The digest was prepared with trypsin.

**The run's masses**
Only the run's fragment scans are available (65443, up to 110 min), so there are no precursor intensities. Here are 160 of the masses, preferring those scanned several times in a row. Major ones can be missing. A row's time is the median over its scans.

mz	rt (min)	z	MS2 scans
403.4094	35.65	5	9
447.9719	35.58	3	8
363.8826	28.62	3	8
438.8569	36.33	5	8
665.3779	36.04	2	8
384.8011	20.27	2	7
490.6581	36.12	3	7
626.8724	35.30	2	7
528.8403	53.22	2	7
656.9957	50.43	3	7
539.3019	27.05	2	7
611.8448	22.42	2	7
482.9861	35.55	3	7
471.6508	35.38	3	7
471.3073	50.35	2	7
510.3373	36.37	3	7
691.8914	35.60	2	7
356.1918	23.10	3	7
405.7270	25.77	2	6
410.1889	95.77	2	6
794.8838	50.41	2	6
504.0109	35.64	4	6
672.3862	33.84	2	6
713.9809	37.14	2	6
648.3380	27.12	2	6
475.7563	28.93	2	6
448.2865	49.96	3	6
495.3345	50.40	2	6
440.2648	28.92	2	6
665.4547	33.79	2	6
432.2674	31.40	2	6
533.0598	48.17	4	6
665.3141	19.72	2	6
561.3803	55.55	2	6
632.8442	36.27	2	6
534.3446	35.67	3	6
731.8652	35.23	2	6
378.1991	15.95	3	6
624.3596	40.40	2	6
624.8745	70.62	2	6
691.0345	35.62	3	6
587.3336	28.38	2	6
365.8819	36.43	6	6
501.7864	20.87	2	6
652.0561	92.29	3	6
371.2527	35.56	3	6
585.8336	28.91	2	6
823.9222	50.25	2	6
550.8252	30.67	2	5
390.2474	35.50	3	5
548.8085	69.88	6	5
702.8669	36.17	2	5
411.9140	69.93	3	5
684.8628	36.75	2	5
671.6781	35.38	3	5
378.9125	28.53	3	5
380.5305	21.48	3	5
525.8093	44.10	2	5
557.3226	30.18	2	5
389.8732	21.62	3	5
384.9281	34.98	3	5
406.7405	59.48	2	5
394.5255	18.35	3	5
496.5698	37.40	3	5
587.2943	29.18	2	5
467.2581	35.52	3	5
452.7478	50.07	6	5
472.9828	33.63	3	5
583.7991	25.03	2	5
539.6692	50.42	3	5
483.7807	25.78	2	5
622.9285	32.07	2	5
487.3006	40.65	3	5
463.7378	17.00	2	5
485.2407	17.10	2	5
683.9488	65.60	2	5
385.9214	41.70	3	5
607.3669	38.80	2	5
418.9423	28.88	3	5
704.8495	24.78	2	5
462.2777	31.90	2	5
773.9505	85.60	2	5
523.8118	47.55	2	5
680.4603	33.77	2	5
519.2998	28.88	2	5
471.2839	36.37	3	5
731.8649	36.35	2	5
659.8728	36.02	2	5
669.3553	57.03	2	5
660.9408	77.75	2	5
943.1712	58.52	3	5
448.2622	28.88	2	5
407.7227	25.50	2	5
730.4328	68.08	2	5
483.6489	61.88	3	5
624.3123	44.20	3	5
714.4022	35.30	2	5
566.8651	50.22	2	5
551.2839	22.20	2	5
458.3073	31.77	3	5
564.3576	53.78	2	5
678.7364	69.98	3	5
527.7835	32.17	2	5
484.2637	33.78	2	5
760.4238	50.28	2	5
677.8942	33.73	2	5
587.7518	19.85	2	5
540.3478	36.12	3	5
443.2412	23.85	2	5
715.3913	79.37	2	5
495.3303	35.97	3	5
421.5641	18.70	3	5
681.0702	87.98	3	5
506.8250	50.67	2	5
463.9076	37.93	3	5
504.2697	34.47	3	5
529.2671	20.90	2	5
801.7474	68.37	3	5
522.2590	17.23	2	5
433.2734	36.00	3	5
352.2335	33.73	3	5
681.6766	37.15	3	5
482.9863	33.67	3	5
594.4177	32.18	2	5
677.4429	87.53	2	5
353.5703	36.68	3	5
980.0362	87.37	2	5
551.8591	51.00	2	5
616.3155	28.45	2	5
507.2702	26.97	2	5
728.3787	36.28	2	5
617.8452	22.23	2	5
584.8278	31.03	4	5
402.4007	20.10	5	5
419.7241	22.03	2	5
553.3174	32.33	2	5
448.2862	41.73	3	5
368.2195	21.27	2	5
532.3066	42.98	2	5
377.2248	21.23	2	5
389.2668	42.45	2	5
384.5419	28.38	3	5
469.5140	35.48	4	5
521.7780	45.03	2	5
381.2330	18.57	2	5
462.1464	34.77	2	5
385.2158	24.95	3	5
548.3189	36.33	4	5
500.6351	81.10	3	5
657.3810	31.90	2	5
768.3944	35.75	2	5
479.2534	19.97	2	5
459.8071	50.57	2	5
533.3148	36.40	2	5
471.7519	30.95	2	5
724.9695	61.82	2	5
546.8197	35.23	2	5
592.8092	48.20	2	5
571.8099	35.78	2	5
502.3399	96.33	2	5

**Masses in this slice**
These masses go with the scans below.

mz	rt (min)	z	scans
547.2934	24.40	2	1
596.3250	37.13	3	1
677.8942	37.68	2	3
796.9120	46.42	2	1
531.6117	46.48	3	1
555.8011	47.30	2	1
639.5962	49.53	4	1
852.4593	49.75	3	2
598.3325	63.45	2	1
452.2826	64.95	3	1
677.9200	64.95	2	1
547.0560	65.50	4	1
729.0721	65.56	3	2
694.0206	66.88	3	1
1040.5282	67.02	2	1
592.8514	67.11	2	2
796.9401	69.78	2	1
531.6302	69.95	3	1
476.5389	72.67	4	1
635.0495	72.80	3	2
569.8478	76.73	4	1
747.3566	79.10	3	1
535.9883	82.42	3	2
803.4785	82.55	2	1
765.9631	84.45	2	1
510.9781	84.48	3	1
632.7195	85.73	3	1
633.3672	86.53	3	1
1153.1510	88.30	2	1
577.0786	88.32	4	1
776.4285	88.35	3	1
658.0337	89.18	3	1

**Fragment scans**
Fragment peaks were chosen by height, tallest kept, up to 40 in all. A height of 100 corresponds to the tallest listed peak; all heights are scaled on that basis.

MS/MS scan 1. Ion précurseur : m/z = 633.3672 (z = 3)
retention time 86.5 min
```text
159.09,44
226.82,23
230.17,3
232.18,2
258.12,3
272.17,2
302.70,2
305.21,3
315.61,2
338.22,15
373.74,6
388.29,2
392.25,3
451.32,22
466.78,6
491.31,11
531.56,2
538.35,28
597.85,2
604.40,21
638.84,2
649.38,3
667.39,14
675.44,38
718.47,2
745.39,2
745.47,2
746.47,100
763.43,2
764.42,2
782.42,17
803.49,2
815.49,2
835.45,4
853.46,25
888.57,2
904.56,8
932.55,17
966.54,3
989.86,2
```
Candidate peptides:
  [+304.2071]-SVLAAWIADESK[+304.2071] | 99%
Interpreted peaks:
- b5, 746.47
- W immonium, 159.09
- b4, 675.44
- y2, 538.35
- y5, 853.46
- y1, 451.32
- b3, 604.40
- y4, 782.42
- b6, 932.55
- y3, 667.39
- b2, 491.31
- a6, 904.56
- y5-18, 835.45
- y3-18, 649.38
- tag ion, 305.21
- b1, 392.25
- internal AW, 258.12
- y6, 966.54
- a5, 718.47

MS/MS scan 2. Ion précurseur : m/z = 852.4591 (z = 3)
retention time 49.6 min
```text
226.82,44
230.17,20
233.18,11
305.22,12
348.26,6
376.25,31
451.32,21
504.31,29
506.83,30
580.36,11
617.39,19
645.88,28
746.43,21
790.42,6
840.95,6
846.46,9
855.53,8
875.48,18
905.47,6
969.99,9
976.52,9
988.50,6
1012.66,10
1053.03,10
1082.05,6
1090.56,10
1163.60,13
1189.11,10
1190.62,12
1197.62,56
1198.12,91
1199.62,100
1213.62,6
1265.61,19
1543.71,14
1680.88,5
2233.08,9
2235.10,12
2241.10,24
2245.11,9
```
Candidate peptides:
  [+304.2071]-AQIEETSSDYDK[+304.2071]EK[+304.2071] | 99%
Interpreted peaks:
- b1, 376.25
- y3(2+), 506.83
- b2, 504.31
- y5(2+), 645.88
- b4, 746.43
- y1, 451.32
- b3, 617.39
- b9, 1265.61
- b5, 875.48
- b11, 1543.71
- tag ion, 305.22
- y2, 580.36
- y3, 1012.66
- y13(2+), 1090.56
- b13(2+), 1053.03
- b6, 976.52
- y11(2+), 969.99
- parent-18(3+), 846.46
- y9(2+), 840.95
- a1, 348.26
- y8(2+), 790.42
- y13-17(2+), 1082.05
- y10(2+), 905.47
- b12(2+), 988.50
- y9, 1680.88

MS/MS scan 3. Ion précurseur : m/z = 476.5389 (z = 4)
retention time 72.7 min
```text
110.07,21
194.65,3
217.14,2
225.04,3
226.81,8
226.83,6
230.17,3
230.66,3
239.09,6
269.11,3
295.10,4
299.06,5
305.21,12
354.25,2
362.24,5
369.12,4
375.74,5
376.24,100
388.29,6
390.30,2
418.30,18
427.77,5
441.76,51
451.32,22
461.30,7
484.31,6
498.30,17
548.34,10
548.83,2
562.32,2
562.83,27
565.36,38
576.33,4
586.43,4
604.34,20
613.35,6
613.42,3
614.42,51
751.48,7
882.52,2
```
Candidate peptides:
  [+304.2071]-IPVHMIETINK[+304.2071] | 99%
Interpreted peaks:
- b4(2+), 376.24
- b3, 614.42
- b5(2+), 441.76
- y2, 565.36
- b7(2+), 562.83
- y1, 451.32
- H immonium, 110.07
- b8-18(2+), 604.34
- b1, 418.30
- b6(2+), 498.30
- tag ion, 305.21
- y2-17, 548.34
- b4, 751.48
- b8(2+), 613.35
- a3, 586.43
- internal HM, 269.11
- a1, 390.30
- b5, 882.52

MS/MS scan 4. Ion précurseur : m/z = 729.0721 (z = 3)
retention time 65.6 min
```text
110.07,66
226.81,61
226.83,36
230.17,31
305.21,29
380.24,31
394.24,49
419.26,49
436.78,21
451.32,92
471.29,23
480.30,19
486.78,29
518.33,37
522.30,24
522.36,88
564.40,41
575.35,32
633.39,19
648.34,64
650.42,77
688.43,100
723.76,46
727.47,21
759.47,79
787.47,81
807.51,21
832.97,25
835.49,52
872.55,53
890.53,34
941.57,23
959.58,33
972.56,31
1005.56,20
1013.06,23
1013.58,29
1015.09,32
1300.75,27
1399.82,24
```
Candidate peptides:
  [+304.2071]-NVLGFHAHDYYLK[+304.2071] | 98%
Interpreted peaks:
- b4, 688.43
- y1, 451.32
- H immonium, 110.07
- b9(2+), 648.34
- b5, 835.49
- b1, 419.26
- y2, 564.40
- b2, 518.33
- y4, 890.53
- b6, 972.56
- b6(2+), 486.78
- tag ion, 305.21
- b7(2+), 522.30
- a5, 807.51
- y3, 727.47
- y5, 1005.56

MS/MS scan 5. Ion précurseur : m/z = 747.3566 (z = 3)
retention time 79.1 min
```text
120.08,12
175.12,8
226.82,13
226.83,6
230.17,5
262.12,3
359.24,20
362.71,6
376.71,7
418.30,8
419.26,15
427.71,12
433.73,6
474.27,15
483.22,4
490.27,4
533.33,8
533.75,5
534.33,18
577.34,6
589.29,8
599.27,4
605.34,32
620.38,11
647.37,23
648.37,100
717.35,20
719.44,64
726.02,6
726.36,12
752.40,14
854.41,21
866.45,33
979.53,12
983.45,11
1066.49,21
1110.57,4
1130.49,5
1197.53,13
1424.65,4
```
Candidate peptides:
  [+304.2071]-NWFNLMM[+15.9949]EHQDDLAR | 98%
Interpreted peaks:
- b4, 866.45
- b2, 605.34
- y9-64, 1066.49
- y7, 854.41
- y6, 717.35
- y3, 359.24
- b1, 419.26
- y4, 474.27
- b3, 752.40
- y10-64, 1197.53
- b5, 979.53
- F immonium, 120.08
- parent-64(3+) iso1, 726.36
- y7(2+), 427.71
- y8, 983.45
- y1, 175.12
- y5, 589.29
- parent-64(3+), 726.02
- a2, 577.34
- y9, 1130.49
- y12-64, 1424.65
- b6, 1110.57
- y8-18(2+), 483.22
- internal FN, 262.12

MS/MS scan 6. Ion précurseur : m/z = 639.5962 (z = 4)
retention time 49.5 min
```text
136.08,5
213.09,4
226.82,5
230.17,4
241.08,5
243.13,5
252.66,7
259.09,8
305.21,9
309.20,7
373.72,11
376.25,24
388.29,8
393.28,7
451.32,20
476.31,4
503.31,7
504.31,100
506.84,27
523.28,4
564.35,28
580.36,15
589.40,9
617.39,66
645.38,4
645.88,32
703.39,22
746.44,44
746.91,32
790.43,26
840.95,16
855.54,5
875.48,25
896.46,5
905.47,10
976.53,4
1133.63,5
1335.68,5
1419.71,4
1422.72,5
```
Same neutral mass as scan 2, at another charge and at about the same time. Shared peaks include scan 2's b6, y1, y2, y3(2+), y5(2+), y8(2+), y9(2+) and y10(2+).
Candidate peptides:
  [+304.2071]-AQIEETSSDYDK[+304.2071]EK[+304.2071] | 99%
Interpreted peaks:
- b2, 504.31
- b3, 617.39
- b4, 746.44
- y5(2+), 645.88
- y7(2+), 746.91
- y4(2+), 564.35
- y3(2+), 506.84
- y8(2+), 790.43
- b5, 875.48
- b1, 376.25
- y6(2+), 703.39
- y1, 451.32
- y9(2+), 840.95
- y2, 580.36
- y10(2+), 905.47
- tag ion, 305.21
- a3, 589.40
- internal EE, 259.09
- internal EE-18, 241.08
- y10-18(2+), 896.46
- Y immonium, 136.08
- internal IE, 243.13
- a2, 476.31
- b6, 976.53

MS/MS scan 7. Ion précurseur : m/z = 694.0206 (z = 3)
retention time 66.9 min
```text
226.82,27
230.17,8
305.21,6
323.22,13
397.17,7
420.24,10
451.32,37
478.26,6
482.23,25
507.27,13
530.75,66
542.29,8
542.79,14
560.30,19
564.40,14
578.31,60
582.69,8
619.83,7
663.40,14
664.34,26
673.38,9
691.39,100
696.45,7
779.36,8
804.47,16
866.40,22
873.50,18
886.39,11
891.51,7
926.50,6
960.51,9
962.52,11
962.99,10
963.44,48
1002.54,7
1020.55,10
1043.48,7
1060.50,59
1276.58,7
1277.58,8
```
Candidate peptides:
  [+304.2071]-DGTLISEPPSDFQVDR | 99%
Interpreted peaks:
- b4, 691.39
- y9(2+), 530.75
- b3, 578.31
- y9, 1060.50
- y8, 963.44
- y5, 664.34
- y8(2+), 482.23
- y7, 866.40
- b3-18, 560.30
- b6-18, 873.50
- b5, 804.47
- a4, 663.40
- b7, 1020.55
- b1, 420.24
- b4-18, 673.38
- y6, 779.36
- y11 iso1, 1277.58
- y9-17, 1043.48
- b6, 891.51
- b7-18, 1002.54
- y11, 1276.58
- internal PPSD, 397.17
- tag ion, 305.21

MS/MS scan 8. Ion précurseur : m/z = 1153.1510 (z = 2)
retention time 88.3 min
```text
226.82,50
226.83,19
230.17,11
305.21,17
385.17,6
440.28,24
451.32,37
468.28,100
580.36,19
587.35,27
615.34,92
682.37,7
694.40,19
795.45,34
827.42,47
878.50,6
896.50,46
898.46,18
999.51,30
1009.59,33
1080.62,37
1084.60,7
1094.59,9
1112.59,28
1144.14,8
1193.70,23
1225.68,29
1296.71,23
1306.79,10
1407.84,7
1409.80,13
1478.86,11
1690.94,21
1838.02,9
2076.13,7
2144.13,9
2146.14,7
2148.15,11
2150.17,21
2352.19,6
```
Candidate peptides:
  [+304.2071]-YFPDATILALTTNEK[+304.2071] | 99%
Interpreted peaks:
- b1, 468.28
- b2, 615.34
- b4, 827.42
- y5, 896.50
- y1, 451.32
- y7, 1080.62
- y4, 795.45
- y6, 1009.59
- b6, 999.51
- b8, 1225.68
- b7, 1112.59
- a2, 587.35
- a1, 440.28
- b9, 1296.71
- y8, 1193.70
- y13, 1690.94
- y3, 694.40
- y2, 580.36
- b5, 898.46
- tag ion, 305.21
- b10, 1409.80
- y11, 1478.86
- y9, 1306.79
- y14, 1838.02
- b7-18, 1094.59
- parent-18(2+), 1144.14
- a7, 1084.60
- y10, 1407.84
- internal PDAT, 385.17
- y5-18, 878.50

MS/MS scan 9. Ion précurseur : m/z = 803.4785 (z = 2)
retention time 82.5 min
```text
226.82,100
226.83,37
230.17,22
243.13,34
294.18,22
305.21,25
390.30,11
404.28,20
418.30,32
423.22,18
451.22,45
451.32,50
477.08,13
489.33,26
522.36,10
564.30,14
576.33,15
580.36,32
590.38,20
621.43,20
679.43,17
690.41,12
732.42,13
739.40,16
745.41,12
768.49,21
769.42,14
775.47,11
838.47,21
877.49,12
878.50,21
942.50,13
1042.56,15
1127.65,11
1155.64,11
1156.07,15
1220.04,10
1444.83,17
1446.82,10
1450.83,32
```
Candidate peptides:
  [+304.2071]-VGDYVFGLK[+304.2071] | 99%
Interpreted peaks:
- y1, 451.32
- tag ion, 305.21
- b5, 838.47
- y4, 768.49
- y3, 621.43
- b1, 404.28
- b4, 739.40
- b7, 1042.56
- b3, 576.33
- b8, 1155.64
- y7-18, 1127.65

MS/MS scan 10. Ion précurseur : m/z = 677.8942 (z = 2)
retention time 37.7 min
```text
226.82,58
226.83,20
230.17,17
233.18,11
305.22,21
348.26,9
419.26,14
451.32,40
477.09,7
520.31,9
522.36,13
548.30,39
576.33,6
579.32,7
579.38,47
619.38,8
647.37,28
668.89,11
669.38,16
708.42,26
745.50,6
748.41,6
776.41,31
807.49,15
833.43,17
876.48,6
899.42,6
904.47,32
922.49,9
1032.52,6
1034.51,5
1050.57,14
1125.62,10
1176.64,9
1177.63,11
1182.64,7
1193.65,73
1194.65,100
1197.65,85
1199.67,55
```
Candidate peptides:
  [+304.2071]-NEVEGAK[+304.2071] | 99%
Interpreted peaks:
- y3, 579.38
- y1, 451.32
- b2, 548.30
- b6, 904.47
- b4, 776.41
- b3, 647.37
- y4, 708.42
- tag ion, 305.22
- b5, 833.43
- parent-17(2+), 669.38
- y5, 807.49
- b1, 419.26
- y2, 522.36
- parent-18(2+), 668.89
- a2, 520.31
- a3, 619.38
- a6, 876.48
- a4, 748.41

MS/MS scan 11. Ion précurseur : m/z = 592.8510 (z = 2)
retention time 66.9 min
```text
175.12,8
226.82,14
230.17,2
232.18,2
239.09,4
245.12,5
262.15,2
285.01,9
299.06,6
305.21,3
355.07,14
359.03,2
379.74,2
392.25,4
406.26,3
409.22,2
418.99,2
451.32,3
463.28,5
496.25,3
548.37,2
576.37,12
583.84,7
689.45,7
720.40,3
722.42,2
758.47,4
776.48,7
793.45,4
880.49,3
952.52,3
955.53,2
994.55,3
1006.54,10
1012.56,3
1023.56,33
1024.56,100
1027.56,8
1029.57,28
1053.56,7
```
Candidate peptides:
  [+304.2071]-SALLSFSR | 99%
Interpreted peaks:
- b3, 576.37
- y1, 175.12
- b5, 776.48
- b4, 689.45
- parent-18(2+), 583.84
- b2, 463.28
- y2-17, 245.12
- b1, 392.25
- b5-18, 758.47
- y7, 793.45
- tag ion, 305.21
- y4, 496.25
- y2, 262.15
- y3, 409.22
- y6, 722.42
- a3, 548.37

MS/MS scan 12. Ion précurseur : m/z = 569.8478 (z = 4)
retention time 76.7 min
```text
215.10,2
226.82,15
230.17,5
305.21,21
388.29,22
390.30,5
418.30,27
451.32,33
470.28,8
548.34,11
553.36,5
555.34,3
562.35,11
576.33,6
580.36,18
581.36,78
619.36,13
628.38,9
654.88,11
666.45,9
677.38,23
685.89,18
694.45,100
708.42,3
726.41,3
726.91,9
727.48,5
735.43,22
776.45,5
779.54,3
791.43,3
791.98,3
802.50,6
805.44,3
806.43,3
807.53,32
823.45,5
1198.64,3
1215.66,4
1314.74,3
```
Candidate peptides:
  [+304.2071]-LYLIVDK[+304.2071]ENEK[+304.2071] | 99%
Interpreted peaks:
- b3, 694.45
- b2, 581.36
- y1, 451.32
- b4, 807.53
- b1, 418.30
- y3-17, 677.38
- y7(2+), 735.43
- tag ion, 305.21
- y2, 580.36
- y6(2+), 685.89
- internal DK[+304.2071], 548.34
- y2-18, 562.35
- y7-17(2+), 726.91
- y5(2+), 628.38
- a3, 666.45
- y4, 823.45
- a2, 553.36
- a1, 390.30
- internal VDK[+304.2071]E, 776.45
- y7-18(2+), 726.41
- y4-17, 806.43
- y4-18, 805.44
- a4, 779.54
- internal VD, 215.10

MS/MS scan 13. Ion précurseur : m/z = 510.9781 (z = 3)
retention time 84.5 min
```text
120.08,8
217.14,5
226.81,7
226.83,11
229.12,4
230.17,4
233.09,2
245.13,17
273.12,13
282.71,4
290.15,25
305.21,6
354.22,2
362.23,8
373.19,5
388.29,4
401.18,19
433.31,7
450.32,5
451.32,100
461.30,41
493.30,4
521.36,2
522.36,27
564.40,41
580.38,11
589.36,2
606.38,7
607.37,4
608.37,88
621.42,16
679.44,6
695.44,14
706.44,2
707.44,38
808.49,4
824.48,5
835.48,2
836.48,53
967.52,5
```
Candidate peptides:
  [+304.2071]-GVFVEMLK[+304.2071] | 99%
Interpreted peaks:
- y1, 451.32
- b3, 608.37
- b5, 836.48
- y2, 564.40
- b2, 461.30
- b4, 707.44
- y3, 695.44
- a3, 580.38
- F immonium, 120.08
- b1, 362.23
- a2, 433.31
- a4, 679.44
- tag ion, 305.21
- y4, 824.48
- b6, 967.52
- internal VE, 229.12
- a5, 808.49
- y2(2+), 282.71

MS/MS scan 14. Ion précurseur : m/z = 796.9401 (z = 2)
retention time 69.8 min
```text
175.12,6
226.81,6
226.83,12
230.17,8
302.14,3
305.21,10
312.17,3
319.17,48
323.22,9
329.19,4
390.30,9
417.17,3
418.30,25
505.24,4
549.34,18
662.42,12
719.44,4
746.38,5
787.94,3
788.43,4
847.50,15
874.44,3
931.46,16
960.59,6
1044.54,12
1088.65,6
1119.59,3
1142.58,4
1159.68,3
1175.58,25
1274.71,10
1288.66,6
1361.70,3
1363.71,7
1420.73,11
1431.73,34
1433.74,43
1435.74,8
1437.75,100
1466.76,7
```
Candidate peptides:
  [+304.2071]-LMLGQLQADSGR | 99%
Interpreted peaks:
- y3, 319.17
- y11, 1175.58
- b1, 418.30
- b2, 549.34
- y9, 931.46
- b5, 847.50
- y10, 1044.54
- b3, 662.42
- tag ion, 305.21
- b9, 1274.71
- a1, 390.30
- y1, 175.12
- b7, 1088.65
- b6, 960.59
- y7, 746.38
- parent-17(2+), 788.43
- y5, 505.24
- b4, 719.44
- parent-18(2+), 787.94
- y4-17, 417.17
- b8, 1159.68
- y8, 874.44
- y3-17, 302.14

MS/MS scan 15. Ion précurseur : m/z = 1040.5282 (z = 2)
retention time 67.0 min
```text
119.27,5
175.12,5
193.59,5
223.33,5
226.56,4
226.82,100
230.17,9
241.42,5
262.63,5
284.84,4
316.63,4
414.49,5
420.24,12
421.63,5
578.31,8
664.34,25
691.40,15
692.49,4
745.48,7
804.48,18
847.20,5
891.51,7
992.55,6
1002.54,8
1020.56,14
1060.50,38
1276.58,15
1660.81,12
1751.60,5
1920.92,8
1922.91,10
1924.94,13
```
Same neutral mass as scan 7, in a different charge state and at about the same time. Shared peaks include scan 7's b3, b4, b5, b6, b7, y5, y9 and y11.
Candidate peptides:
  [+304.2071]-DGTLISEPPSDFQVDR | 99%
Interpreted peaks:
- y9, 1060.50
- y5, 664.34
- b5, 804.48
- y11, 1276.58
- b4, 691.40
- b7, 1020.56
- b1, 420.24
- y15, 1660.81
- b3, 578.31
- b7-18, 1002.54
- b6, 891.51
- a7, 992.55
- y1, 175.12

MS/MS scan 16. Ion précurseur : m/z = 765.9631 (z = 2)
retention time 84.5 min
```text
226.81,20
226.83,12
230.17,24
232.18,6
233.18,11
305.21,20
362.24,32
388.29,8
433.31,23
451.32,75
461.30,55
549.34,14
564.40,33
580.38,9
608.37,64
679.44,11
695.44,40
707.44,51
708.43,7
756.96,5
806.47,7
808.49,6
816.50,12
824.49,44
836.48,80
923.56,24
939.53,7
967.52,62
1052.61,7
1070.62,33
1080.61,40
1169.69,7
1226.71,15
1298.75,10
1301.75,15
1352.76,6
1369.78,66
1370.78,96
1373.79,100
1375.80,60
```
Same neutral mass as scan 13, at another charge and at about the same time. Recurring here: scan 13's b3, b4, b5, b6, y1, y2, y3 and y4.
Candidate peptides:
  [+304.2071]-GVFVEMLK[+304.2071] | 99%
Interpreted peaks:
- b5, 836.48
- y1, 451.32
- b3, 608.37
- b6, 967.52
- b2, 461.30
- b4, 707.44
- y4, 824.49
- b7, 1080.61
- y3, 695.44
- y6, 1070.62
- y2, 564.40
- b1, 362.24
- y5, 923.56
- a2, 433.31
- tag ion, 305.21
- a4, 679.44
- a3, 580.38
- y6-18, 1052.61
- y7, 1169.69
- y4-18, 806.47
- a6, 939.53
- a5, 808.49
- parent-18(2+), 756.96

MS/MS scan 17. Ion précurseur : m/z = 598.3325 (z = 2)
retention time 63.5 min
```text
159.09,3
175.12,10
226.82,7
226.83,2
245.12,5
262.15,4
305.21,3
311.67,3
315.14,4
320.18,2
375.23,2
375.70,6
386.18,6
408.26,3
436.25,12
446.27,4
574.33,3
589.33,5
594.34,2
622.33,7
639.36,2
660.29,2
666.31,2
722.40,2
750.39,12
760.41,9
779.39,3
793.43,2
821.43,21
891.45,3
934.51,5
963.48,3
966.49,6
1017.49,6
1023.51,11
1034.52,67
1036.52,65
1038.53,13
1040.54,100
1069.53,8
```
Candidate peptides:
  [+304.2071]-MWQAISR | 99%
Interpreted peaks:
- b4, 821.43
- b1, 436.25
- b3, 750.39
- y1, 175.12
- y6, 760.41
- b2, 622.33
- internal WQA, 386.18
- b5, 934.51
- parent-18(2+), 589.33
- y2-17, 245.12
- y4, 446.27
- y2, 262.15
- W immonium, 159.09
- y5, 574.33
- tag ion, 305.21
- a1, 408.26
- y3, 375.23
- a2, 594.34
- a3, 722.40
- a4, 793.43

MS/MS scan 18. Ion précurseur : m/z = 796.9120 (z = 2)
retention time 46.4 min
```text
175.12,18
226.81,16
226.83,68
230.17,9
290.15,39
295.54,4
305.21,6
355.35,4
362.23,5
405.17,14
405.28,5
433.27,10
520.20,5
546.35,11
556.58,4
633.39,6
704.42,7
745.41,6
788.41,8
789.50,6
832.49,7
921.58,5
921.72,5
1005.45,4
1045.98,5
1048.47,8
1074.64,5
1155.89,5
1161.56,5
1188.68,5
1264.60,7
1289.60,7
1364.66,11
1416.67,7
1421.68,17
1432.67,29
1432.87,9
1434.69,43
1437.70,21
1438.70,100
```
Candidate peptides:
  [+304.2071]-GAISAQQLDDDR | 99%
Interpreted peaks:
- y2, 290.15
- y1, 175.12
- y3, 405.17
- b3, 546.35
- b2, 433.27
- parent-17(2+), 788.41
- b6, 832.49
- b5, 704.42
- tag ion, 305.21
- b4, 633.39
- b1, 362.23
- y4, 520.20
- a2, 405.28

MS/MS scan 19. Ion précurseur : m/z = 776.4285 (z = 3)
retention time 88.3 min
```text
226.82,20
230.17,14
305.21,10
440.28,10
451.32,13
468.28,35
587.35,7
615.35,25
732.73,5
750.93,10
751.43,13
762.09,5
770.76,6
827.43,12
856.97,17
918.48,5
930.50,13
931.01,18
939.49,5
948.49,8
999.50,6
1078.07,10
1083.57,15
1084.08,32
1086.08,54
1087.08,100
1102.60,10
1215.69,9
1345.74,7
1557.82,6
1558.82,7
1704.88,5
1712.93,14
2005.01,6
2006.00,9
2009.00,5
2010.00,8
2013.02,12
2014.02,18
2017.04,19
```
Relative to scan 8, this peptide measures about 21.98 Da heavier. The peaks in common include scan 8's b1, b2, b4, b6 and y1. Shifted by that mass: that scan's y5 to 918.48, y7 to 1102.60, y8 to 1215.69, y13 to 1712.93.
Candidate peptides:
  [+304.2071]-YFPDATILALTTNEK[+304.2071] plus a sodium ion in place of a proton (+21.982 Da), site not determined | 90%
Interpreted peaks:
- b1, 468.28
- b2, 615.35
- y14(2+) iso1, 931.01
- y13(2+), 856.97
- y13, 1712.93
- y11(2+) iso1, 751.43
- y1, 451.32
- y14(2+), 930.50
- b4, 827.43
- a1, 440.28
- tag ion, 305.21
- y7, 1102.60
- y11(2+), 750.93
- y8, 1215.69
- a2, 587.35
- b6, 999.50
- parent-17(3+), 770.76
- y5, 918.48

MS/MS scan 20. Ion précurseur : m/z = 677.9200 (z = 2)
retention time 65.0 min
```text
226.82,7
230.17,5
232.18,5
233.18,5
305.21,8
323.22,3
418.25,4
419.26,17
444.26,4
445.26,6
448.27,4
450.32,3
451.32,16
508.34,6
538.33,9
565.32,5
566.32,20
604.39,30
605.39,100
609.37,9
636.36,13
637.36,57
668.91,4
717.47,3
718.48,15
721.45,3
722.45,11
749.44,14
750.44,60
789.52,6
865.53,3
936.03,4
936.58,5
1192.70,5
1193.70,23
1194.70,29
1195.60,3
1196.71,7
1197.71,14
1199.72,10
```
Candidate peptides:
  [+304.2071]-NFALPGK[+304.2071] | 99%
Interpreted peaks:
- y3, 605.39
- b4, 750.44
- b3, 637.36
- b2, 566.32
- b1, 419.26
- y1, 451.32
- y4, 718.48
- a4, 722.45
- a2, 538.33
- a3, 609.37
- tag ion, 305.21
- y5, 789.52
- y2, 508.34
- y6, 936.58
- parent-18(2+), 668.91

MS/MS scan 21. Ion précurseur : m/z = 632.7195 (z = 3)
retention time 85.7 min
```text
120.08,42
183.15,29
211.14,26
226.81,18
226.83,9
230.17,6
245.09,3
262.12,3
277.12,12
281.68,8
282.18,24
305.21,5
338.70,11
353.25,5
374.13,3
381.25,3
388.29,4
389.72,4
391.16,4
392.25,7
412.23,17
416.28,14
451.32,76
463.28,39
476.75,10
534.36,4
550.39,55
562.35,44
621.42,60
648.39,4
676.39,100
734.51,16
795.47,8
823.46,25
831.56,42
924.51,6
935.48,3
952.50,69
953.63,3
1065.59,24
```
Candidate peptides:
  [+304.2071]-SAVNFELPLAVK[+304.2071] | 99%
Interpreted peaks:
- b4, 676.39
- y1, 451.32
- b6, 952.50
- y3, 621.42
- y2, 550.39
- b3, 562.35
- y5, 831.56
- F immonium, 120.08
- b2, 463.28
- internal LP-28, 183.15
- internal LP, 211.14
- b5, 823.46
- internal PLA, 282.18
- b7, 1065.59
- y4, 734.51
- y5(2+), 416.28
- internal FE, 277.12
- a5, 795.47
- b1, 392.25
- a6, 924.51
- tag ion, 305.21
- a3, 534.36
- internal NFE, 391.16
- internal NF, 262.12
- b6-17, 935.48
- internal PLAV, 381.25

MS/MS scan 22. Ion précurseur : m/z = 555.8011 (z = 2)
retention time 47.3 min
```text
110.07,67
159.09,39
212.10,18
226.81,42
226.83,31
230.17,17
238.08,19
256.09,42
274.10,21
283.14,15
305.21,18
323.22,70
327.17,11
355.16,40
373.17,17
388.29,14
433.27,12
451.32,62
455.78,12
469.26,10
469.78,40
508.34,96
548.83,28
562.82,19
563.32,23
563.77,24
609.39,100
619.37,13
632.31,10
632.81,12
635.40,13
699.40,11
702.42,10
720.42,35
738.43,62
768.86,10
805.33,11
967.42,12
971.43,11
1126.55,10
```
Candidate peptides: no peptide assigned

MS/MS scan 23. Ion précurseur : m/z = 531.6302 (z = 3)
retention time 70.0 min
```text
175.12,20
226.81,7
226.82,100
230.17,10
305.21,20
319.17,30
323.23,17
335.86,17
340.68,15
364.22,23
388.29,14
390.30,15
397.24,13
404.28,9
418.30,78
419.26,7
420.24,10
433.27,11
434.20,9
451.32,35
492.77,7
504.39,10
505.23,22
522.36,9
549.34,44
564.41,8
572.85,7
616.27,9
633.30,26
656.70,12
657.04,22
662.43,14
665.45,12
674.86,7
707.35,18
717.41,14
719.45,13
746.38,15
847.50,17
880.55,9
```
The same neutral mass as scan 14, in a different charge state and at about the same time. The peaks in common include scan 14's b2, b3, b4, b5, y1, y3, y5 and y7.
Candidate peptides:
  [+304.2071]-LMLGQLQADSGR | 99%
Interpreted peaks:
- b1, 418.30
- b2, 549.34
- y3, 319.17
- y6, 633.30
- y5, 505.23
- y1, 175.12
- tag ion, 305.21
- b5, 847.50
- a1, 390.30
- y7, 746.38
- b3, 662.43
- b4, 719.45
- y6-17, 616.27
- y4, 434.20

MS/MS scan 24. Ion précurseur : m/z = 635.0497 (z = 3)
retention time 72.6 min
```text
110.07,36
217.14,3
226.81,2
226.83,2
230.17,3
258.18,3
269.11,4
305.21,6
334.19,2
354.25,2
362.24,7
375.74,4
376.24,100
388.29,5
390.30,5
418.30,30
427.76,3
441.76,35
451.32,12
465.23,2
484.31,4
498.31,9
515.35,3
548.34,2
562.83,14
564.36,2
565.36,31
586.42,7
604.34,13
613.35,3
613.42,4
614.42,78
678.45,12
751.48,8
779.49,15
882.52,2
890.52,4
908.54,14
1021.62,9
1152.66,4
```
The same neutral mass as scan 3, in a different charge state and at about the same time. The peaks in common include scan 3's b4(2+), b5, b5(2+), b6(2+), b7(2+), b8(2+), y1 and y2.
Candidate peptides:
  [+304.2071]-IPVHMIETINK[+304.2071] | 99%
Interpreted peaks:
- b4(2+), 376.24
- b3, 614.42
- H immonium, 110.07
- b5(2+), 441.76
- y2, 565.36
- b1, 418.30
- y4, 779.49
- y5, 908.54
- b7(2+), 562.83
- b8-18(2+), 604.34
- y1, 451.32
- y3, 678.45
- y6, 1021.62
- b6(2+), 498.31
- b4, 751.48
- a3, 586.42
- tag ion, 305.21
- a1, 390.30
- internal HM, 269.11
- y7, 1152.66
- y5-18, 890.52
- b2, 515.35
- b8(2+), 613.35
- y2-17, 548.34
- internal PVH, 334.19
- b5, 882.52
- internal PVHM, 465.23

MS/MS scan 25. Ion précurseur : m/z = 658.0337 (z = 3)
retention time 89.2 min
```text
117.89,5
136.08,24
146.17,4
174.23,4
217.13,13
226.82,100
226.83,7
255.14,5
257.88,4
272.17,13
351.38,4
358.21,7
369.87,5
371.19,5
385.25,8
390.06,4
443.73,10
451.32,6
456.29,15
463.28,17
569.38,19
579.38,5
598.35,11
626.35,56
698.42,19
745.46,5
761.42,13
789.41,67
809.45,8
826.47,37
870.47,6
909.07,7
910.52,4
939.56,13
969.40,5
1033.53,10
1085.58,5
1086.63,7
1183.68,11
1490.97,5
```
Candidate peptides:
  [+304.2071]-SAYYPFLQELALPR | 99%
Interpreted peaks:
- b4, 789.41
- b3, 626.35
- y7, 826.47
- Y immonium, 136.08
- y6, 698.42
- y5, 569.38
- b2, 463.28
- y4, 456.29
- y2, 272.17
- y8, 939.56
- a4, 761.42
- a3, 598.35
- y10, 1183.68
- b6, 1033.53
- y7-17, 809.45
- y3, 385.25
- y9, 1086.63
- internal PFL, 358.21
- y2-17, 255.14
- internal LQE, 371.19

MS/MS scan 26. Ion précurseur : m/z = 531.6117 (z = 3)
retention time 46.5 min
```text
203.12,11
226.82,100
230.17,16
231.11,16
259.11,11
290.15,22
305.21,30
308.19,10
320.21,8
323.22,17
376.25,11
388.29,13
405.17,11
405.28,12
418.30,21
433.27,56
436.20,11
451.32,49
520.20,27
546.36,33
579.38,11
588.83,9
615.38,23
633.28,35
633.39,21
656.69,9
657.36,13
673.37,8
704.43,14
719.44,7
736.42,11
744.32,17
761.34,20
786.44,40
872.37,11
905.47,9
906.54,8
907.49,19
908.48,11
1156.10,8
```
The same neutral mass as scan 18, in a different charge state and at about the same time. Recurring here: scan 18's b2, b3, b4, b5, y2, y3 and y4.
Candidate peptides:
  [+304.2071]-GAISAQQLDDDR | 99%
Interpreted peaks:
- b2, 433.27
- y5, 633.28
- b3, 546.36
- tag ion, 305.21
- y4, 520.20
- b4-18, 615.38
- y2, 290.15
- b4, 633.39
- y6, 761.34
- y6-17, 744.32
- b5, 704.43
- a2, 405.28
- y3, 405.17
- y7-17, 872.37
- y7-18(2+), 436.20

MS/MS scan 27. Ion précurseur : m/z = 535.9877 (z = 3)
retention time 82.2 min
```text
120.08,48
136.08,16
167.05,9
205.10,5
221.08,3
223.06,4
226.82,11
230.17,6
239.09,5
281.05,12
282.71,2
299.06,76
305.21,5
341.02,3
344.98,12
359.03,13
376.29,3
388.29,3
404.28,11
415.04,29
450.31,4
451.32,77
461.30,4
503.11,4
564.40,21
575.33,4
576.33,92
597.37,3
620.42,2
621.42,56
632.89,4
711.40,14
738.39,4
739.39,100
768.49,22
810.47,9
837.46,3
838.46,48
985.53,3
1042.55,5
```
The same neutral mass as scan 9, in a different charge state and at about the same time. The peaks in common include that scan's b1, b3, b4, b5, b7, y1, y3 and y4.
Candidate peptides:
  [+304.2071]-VGDYVFGLK[+304.2071] | 99%
Interpreted peaks:
- b4, 739.39
- b3, 576.33
- y1, 451.32
- y3, 621.42
- b5, 838.46
- F immonium, 120.08
- y4, 768.49
- y2, 564.40
- Y immonium, 136.08
- a4, 711.40
- b1, 404.28
- a5, 810.47
- tag ion, 305.21
- internal FG, 205.10
- b7, 1042.55
- b2, 461.30
- b6, 985.53
- a1, 376.29
- y2(2+), 282.71

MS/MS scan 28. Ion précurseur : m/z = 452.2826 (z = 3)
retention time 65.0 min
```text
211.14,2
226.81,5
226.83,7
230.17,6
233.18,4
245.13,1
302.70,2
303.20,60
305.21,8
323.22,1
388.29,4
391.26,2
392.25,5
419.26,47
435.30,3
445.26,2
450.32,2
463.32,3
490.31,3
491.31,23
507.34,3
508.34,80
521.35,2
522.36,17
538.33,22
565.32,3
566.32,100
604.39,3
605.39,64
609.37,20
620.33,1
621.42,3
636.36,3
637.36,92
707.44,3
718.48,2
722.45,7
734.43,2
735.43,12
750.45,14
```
Same neutral mass as scan 20, at another charge and at about the same time. Shared peaks include scan 20's b1, b2, b3, b4, y2, y3 and y4.
Candidate peptides:
  [+304.2071]-NFALPGK[+304.2071] | 95%
Interpreted peaks:
- b2, 566.32
- b3, 637.36
- y2, 508.34
- y3, 605.39
- y3(2+), 303.20
- b1, 419.26
- y2-17, 491.31
- a2, 538.33
- a3, 609.37
- b4, 750.45
- tag ion, 305.21
- a4, 722.45
- a1, 391.26
- internal LP, 211.14
- y4, 718.48
- b3-17, 620.33

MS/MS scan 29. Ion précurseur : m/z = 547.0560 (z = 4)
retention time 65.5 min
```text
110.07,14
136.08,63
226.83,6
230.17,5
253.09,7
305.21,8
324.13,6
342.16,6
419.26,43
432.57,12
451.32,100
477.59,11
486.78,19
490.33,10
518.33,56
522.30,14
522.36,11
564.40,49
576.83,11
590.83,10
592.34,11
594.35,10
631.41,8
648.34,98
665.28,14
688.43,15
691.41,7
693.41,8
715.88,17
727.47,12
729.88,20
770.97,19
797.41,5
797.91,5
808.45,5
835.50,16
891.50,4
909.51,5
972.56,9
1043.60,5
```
The same neutral mass as scan 4, at another charge and at about the same time. The peaks in common include that scan's b5, b6, b6(2+), b7(2+), b9(2+), y1, y2 and y3.
Candidate peptides:
  [+304.2071]-NVLGFHAHDYYLK[+304.2071] | 99%
Interpreted peaks:
- y1, 451.32
- b9(2+), 648.34
- Y immonium, 136.08
- b2, 518.33
- y2, 564.40
- b1, 419.26
- b10(2+), 729.88
- b6(2+), 486.78
- b5, 835.50
- b4, 688.43
- b7(2+), 522.30
- H immonium, 110.07
- y3, 727.47
- b9(3+), 432.57
- a2, 490.33
- b8(2+), 590.83
- b6, 972.56
- tag ion, 305.21
- b3, 631.41
- internal HD, 253.09
- internal GFH, 342.16
- internal AHD, 324.13
- b7, 1043.60

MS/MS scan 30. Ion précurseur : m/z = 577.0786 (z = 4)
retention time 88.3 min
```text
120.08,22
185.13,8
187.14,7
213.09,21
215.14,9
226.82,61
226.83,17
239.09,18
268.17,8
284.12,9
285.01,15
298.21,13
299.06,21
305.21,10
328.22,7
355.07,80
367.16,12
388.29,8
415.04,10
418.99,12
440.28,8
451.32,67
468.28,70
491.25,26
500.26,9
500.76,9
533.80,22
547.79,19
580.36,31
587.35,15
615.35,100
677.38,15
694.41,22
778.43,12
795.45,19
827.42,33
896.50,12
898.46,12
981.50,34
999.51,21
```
The same neutral mass as scan 8, in a different charge state and at about the same time. Shared peaks include scan 8's b4, b5, b6, y1, y2, y3, y4 and y5.
Candidate peptides:
  [+304.2071]-YFPDATILALTTNEK[+304.2071] | 99%
Interpreted peaks:
- b2, 615.35
- b1, 468.28
- y1, 451.32
- b6-18, 981.50
- b4, 827.42
- y2, 580.36
- y3, 694.41
- F immonium, 120.08
- b6, 999.51
- internal PD, 213.09
- y4, 795.45
- a2, 587.35
- y3-17, 677.38
- internal ILA, 298.21
- y4-17, 778.43
- y5, 896.50
- b5, 898.46
- tag ion, 305.21
- internal PDA, 284.12
- internal TI, 215.14
- internal LA, 185.13
- a1, 440.28
- internal TIL, 328.22
- internal TI-28, 187.14

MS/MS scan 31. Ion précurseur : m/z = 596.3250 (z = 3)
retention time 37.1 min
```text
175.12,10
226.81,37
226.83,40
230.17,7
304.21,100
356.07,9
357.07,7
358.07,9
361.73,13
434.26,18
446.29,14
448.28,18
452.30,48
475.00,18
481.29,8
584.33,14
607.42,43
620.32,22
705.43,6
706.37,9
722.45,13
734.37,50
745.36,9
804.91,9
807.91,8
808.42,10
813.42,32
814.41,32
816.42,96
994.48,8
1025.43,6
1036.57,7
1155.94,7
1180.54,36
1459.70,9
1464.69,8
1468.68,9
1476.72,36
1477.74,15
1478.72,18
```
Candidate peptides:
  [+304.2071]-EGENPYAN[+0.9840]K[+304.2071]R | 99%
Interpreted peaks:
- y2(2+), 304.21
- b4, 734.37
- y2, 607.42
- b8, 1180.54
- b3, 620.32
- b1, 434.26
- y7(2+), 584.33
- y3, 722.45
- y3(2+), 361.73
- y1, 175.12
- a4, 706.37
- b6, 994.48
- y6-17, 1036.57
- y3-17, 705.43

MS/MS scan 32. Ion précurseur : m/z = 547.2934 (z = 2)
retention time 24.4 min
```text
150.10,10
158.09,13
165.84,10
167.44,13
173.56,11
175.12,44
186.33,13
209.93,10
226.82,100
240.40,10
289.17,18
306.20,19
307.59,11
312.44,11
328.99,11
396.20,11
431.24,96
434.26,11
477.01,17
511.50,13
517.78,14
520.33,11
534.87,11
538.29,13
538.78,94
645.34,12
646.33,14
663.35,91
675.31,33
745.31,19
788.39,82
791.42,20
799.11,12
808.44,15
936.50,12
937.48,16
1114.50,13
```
Candidate peptides: no peptide assigned

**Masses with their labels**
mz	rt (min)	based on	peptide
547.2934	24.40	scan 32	no label
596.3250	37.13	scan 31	[+304.2071]-EGENPYAN[+0.9840]K[+304.2071]R
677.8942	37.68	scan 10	[+304.2071]-NEVEGAK[+304.2071]
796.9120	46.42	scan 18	[+304.2071]-GAISAQQLDDDR
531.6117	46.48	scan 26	[+304.2071]-GAISAQQLDDDR
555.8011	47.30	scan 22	no label
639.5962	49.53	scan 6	[+304.2071]-AQIEETSSDYDK[+304.2071]EK[+304.2071]
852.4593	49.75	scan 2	[+304.2071]-AQIEETSSDYDK[+304.2071]EK[+304.2071]
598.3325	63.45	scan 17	[+304.2071]-MWQAISR
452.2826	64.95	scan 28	[+304.2071]-NFALPGK[+304.2071]
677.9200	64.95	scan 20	[+304.2071]-NFALPGK[+304.2071]
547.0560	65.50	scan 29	[+304.2071]-NVLGFHAHDYYLK[+304.2071]
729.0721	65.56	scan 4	[+304.2071]-NVLGFHAHDYYLK[+304.2071]
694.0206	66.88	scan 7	[+304.2071]-DGTLISEPPSDFQVDR
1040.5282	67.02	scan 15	[+304.2071]-DGTLISEPPSDFQVDR
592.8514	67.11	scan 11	[+304.2071]-SALLSFSR
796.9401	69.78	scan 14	[+304.2071]-LMLGQLQADSGR
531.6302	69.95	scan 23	[+304.2071]-LMLGQLQADSGR
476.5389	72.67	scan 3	[+304.2071]-IPVHMIETINK[+304.2071]
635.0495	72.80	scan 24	[+304.2071]-IPVHMIETINK[+304.2071]
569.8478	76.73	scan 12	[+304.2071]-LYLIVDK[+304.2071]ENEK[+304.2071]
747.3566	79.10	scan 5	[+304.2071]-NWFNLMM[+15.9949]EHQDDLAR
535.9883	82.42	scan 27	[+304.2071]-VGDYVFGLK[+304.2071]
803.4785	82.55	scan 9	[+304.2071]-VGDYVFGLK[+304.2071]
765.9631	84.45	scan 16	[+304.2071]-GVFVEMLK[+304.2071]
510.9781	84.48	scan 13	[+304.2071]-GVFVEMLK[+304.2071]
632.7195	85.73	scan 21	[+304.2071]-SAVNFELPLAVK[+304.2071]
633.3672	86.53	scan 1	[+304.2071]-SVLAAWIADESK[+304.2071]
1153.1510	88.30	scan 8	[+304.2071]-YFPDATILALTTNEK[+304.2071]
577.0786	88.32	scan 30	[+304.2071]-YFPDATILALTTNEK[+304.2071]
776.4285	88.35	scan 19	[+304.2071]-YFPDATILALTTNEK[+304.2071] plus a sodium ion in place of a proton (+21.982 Da), site not determined
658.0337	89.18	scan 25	[+304.2071]-SAYYPFLQELALPR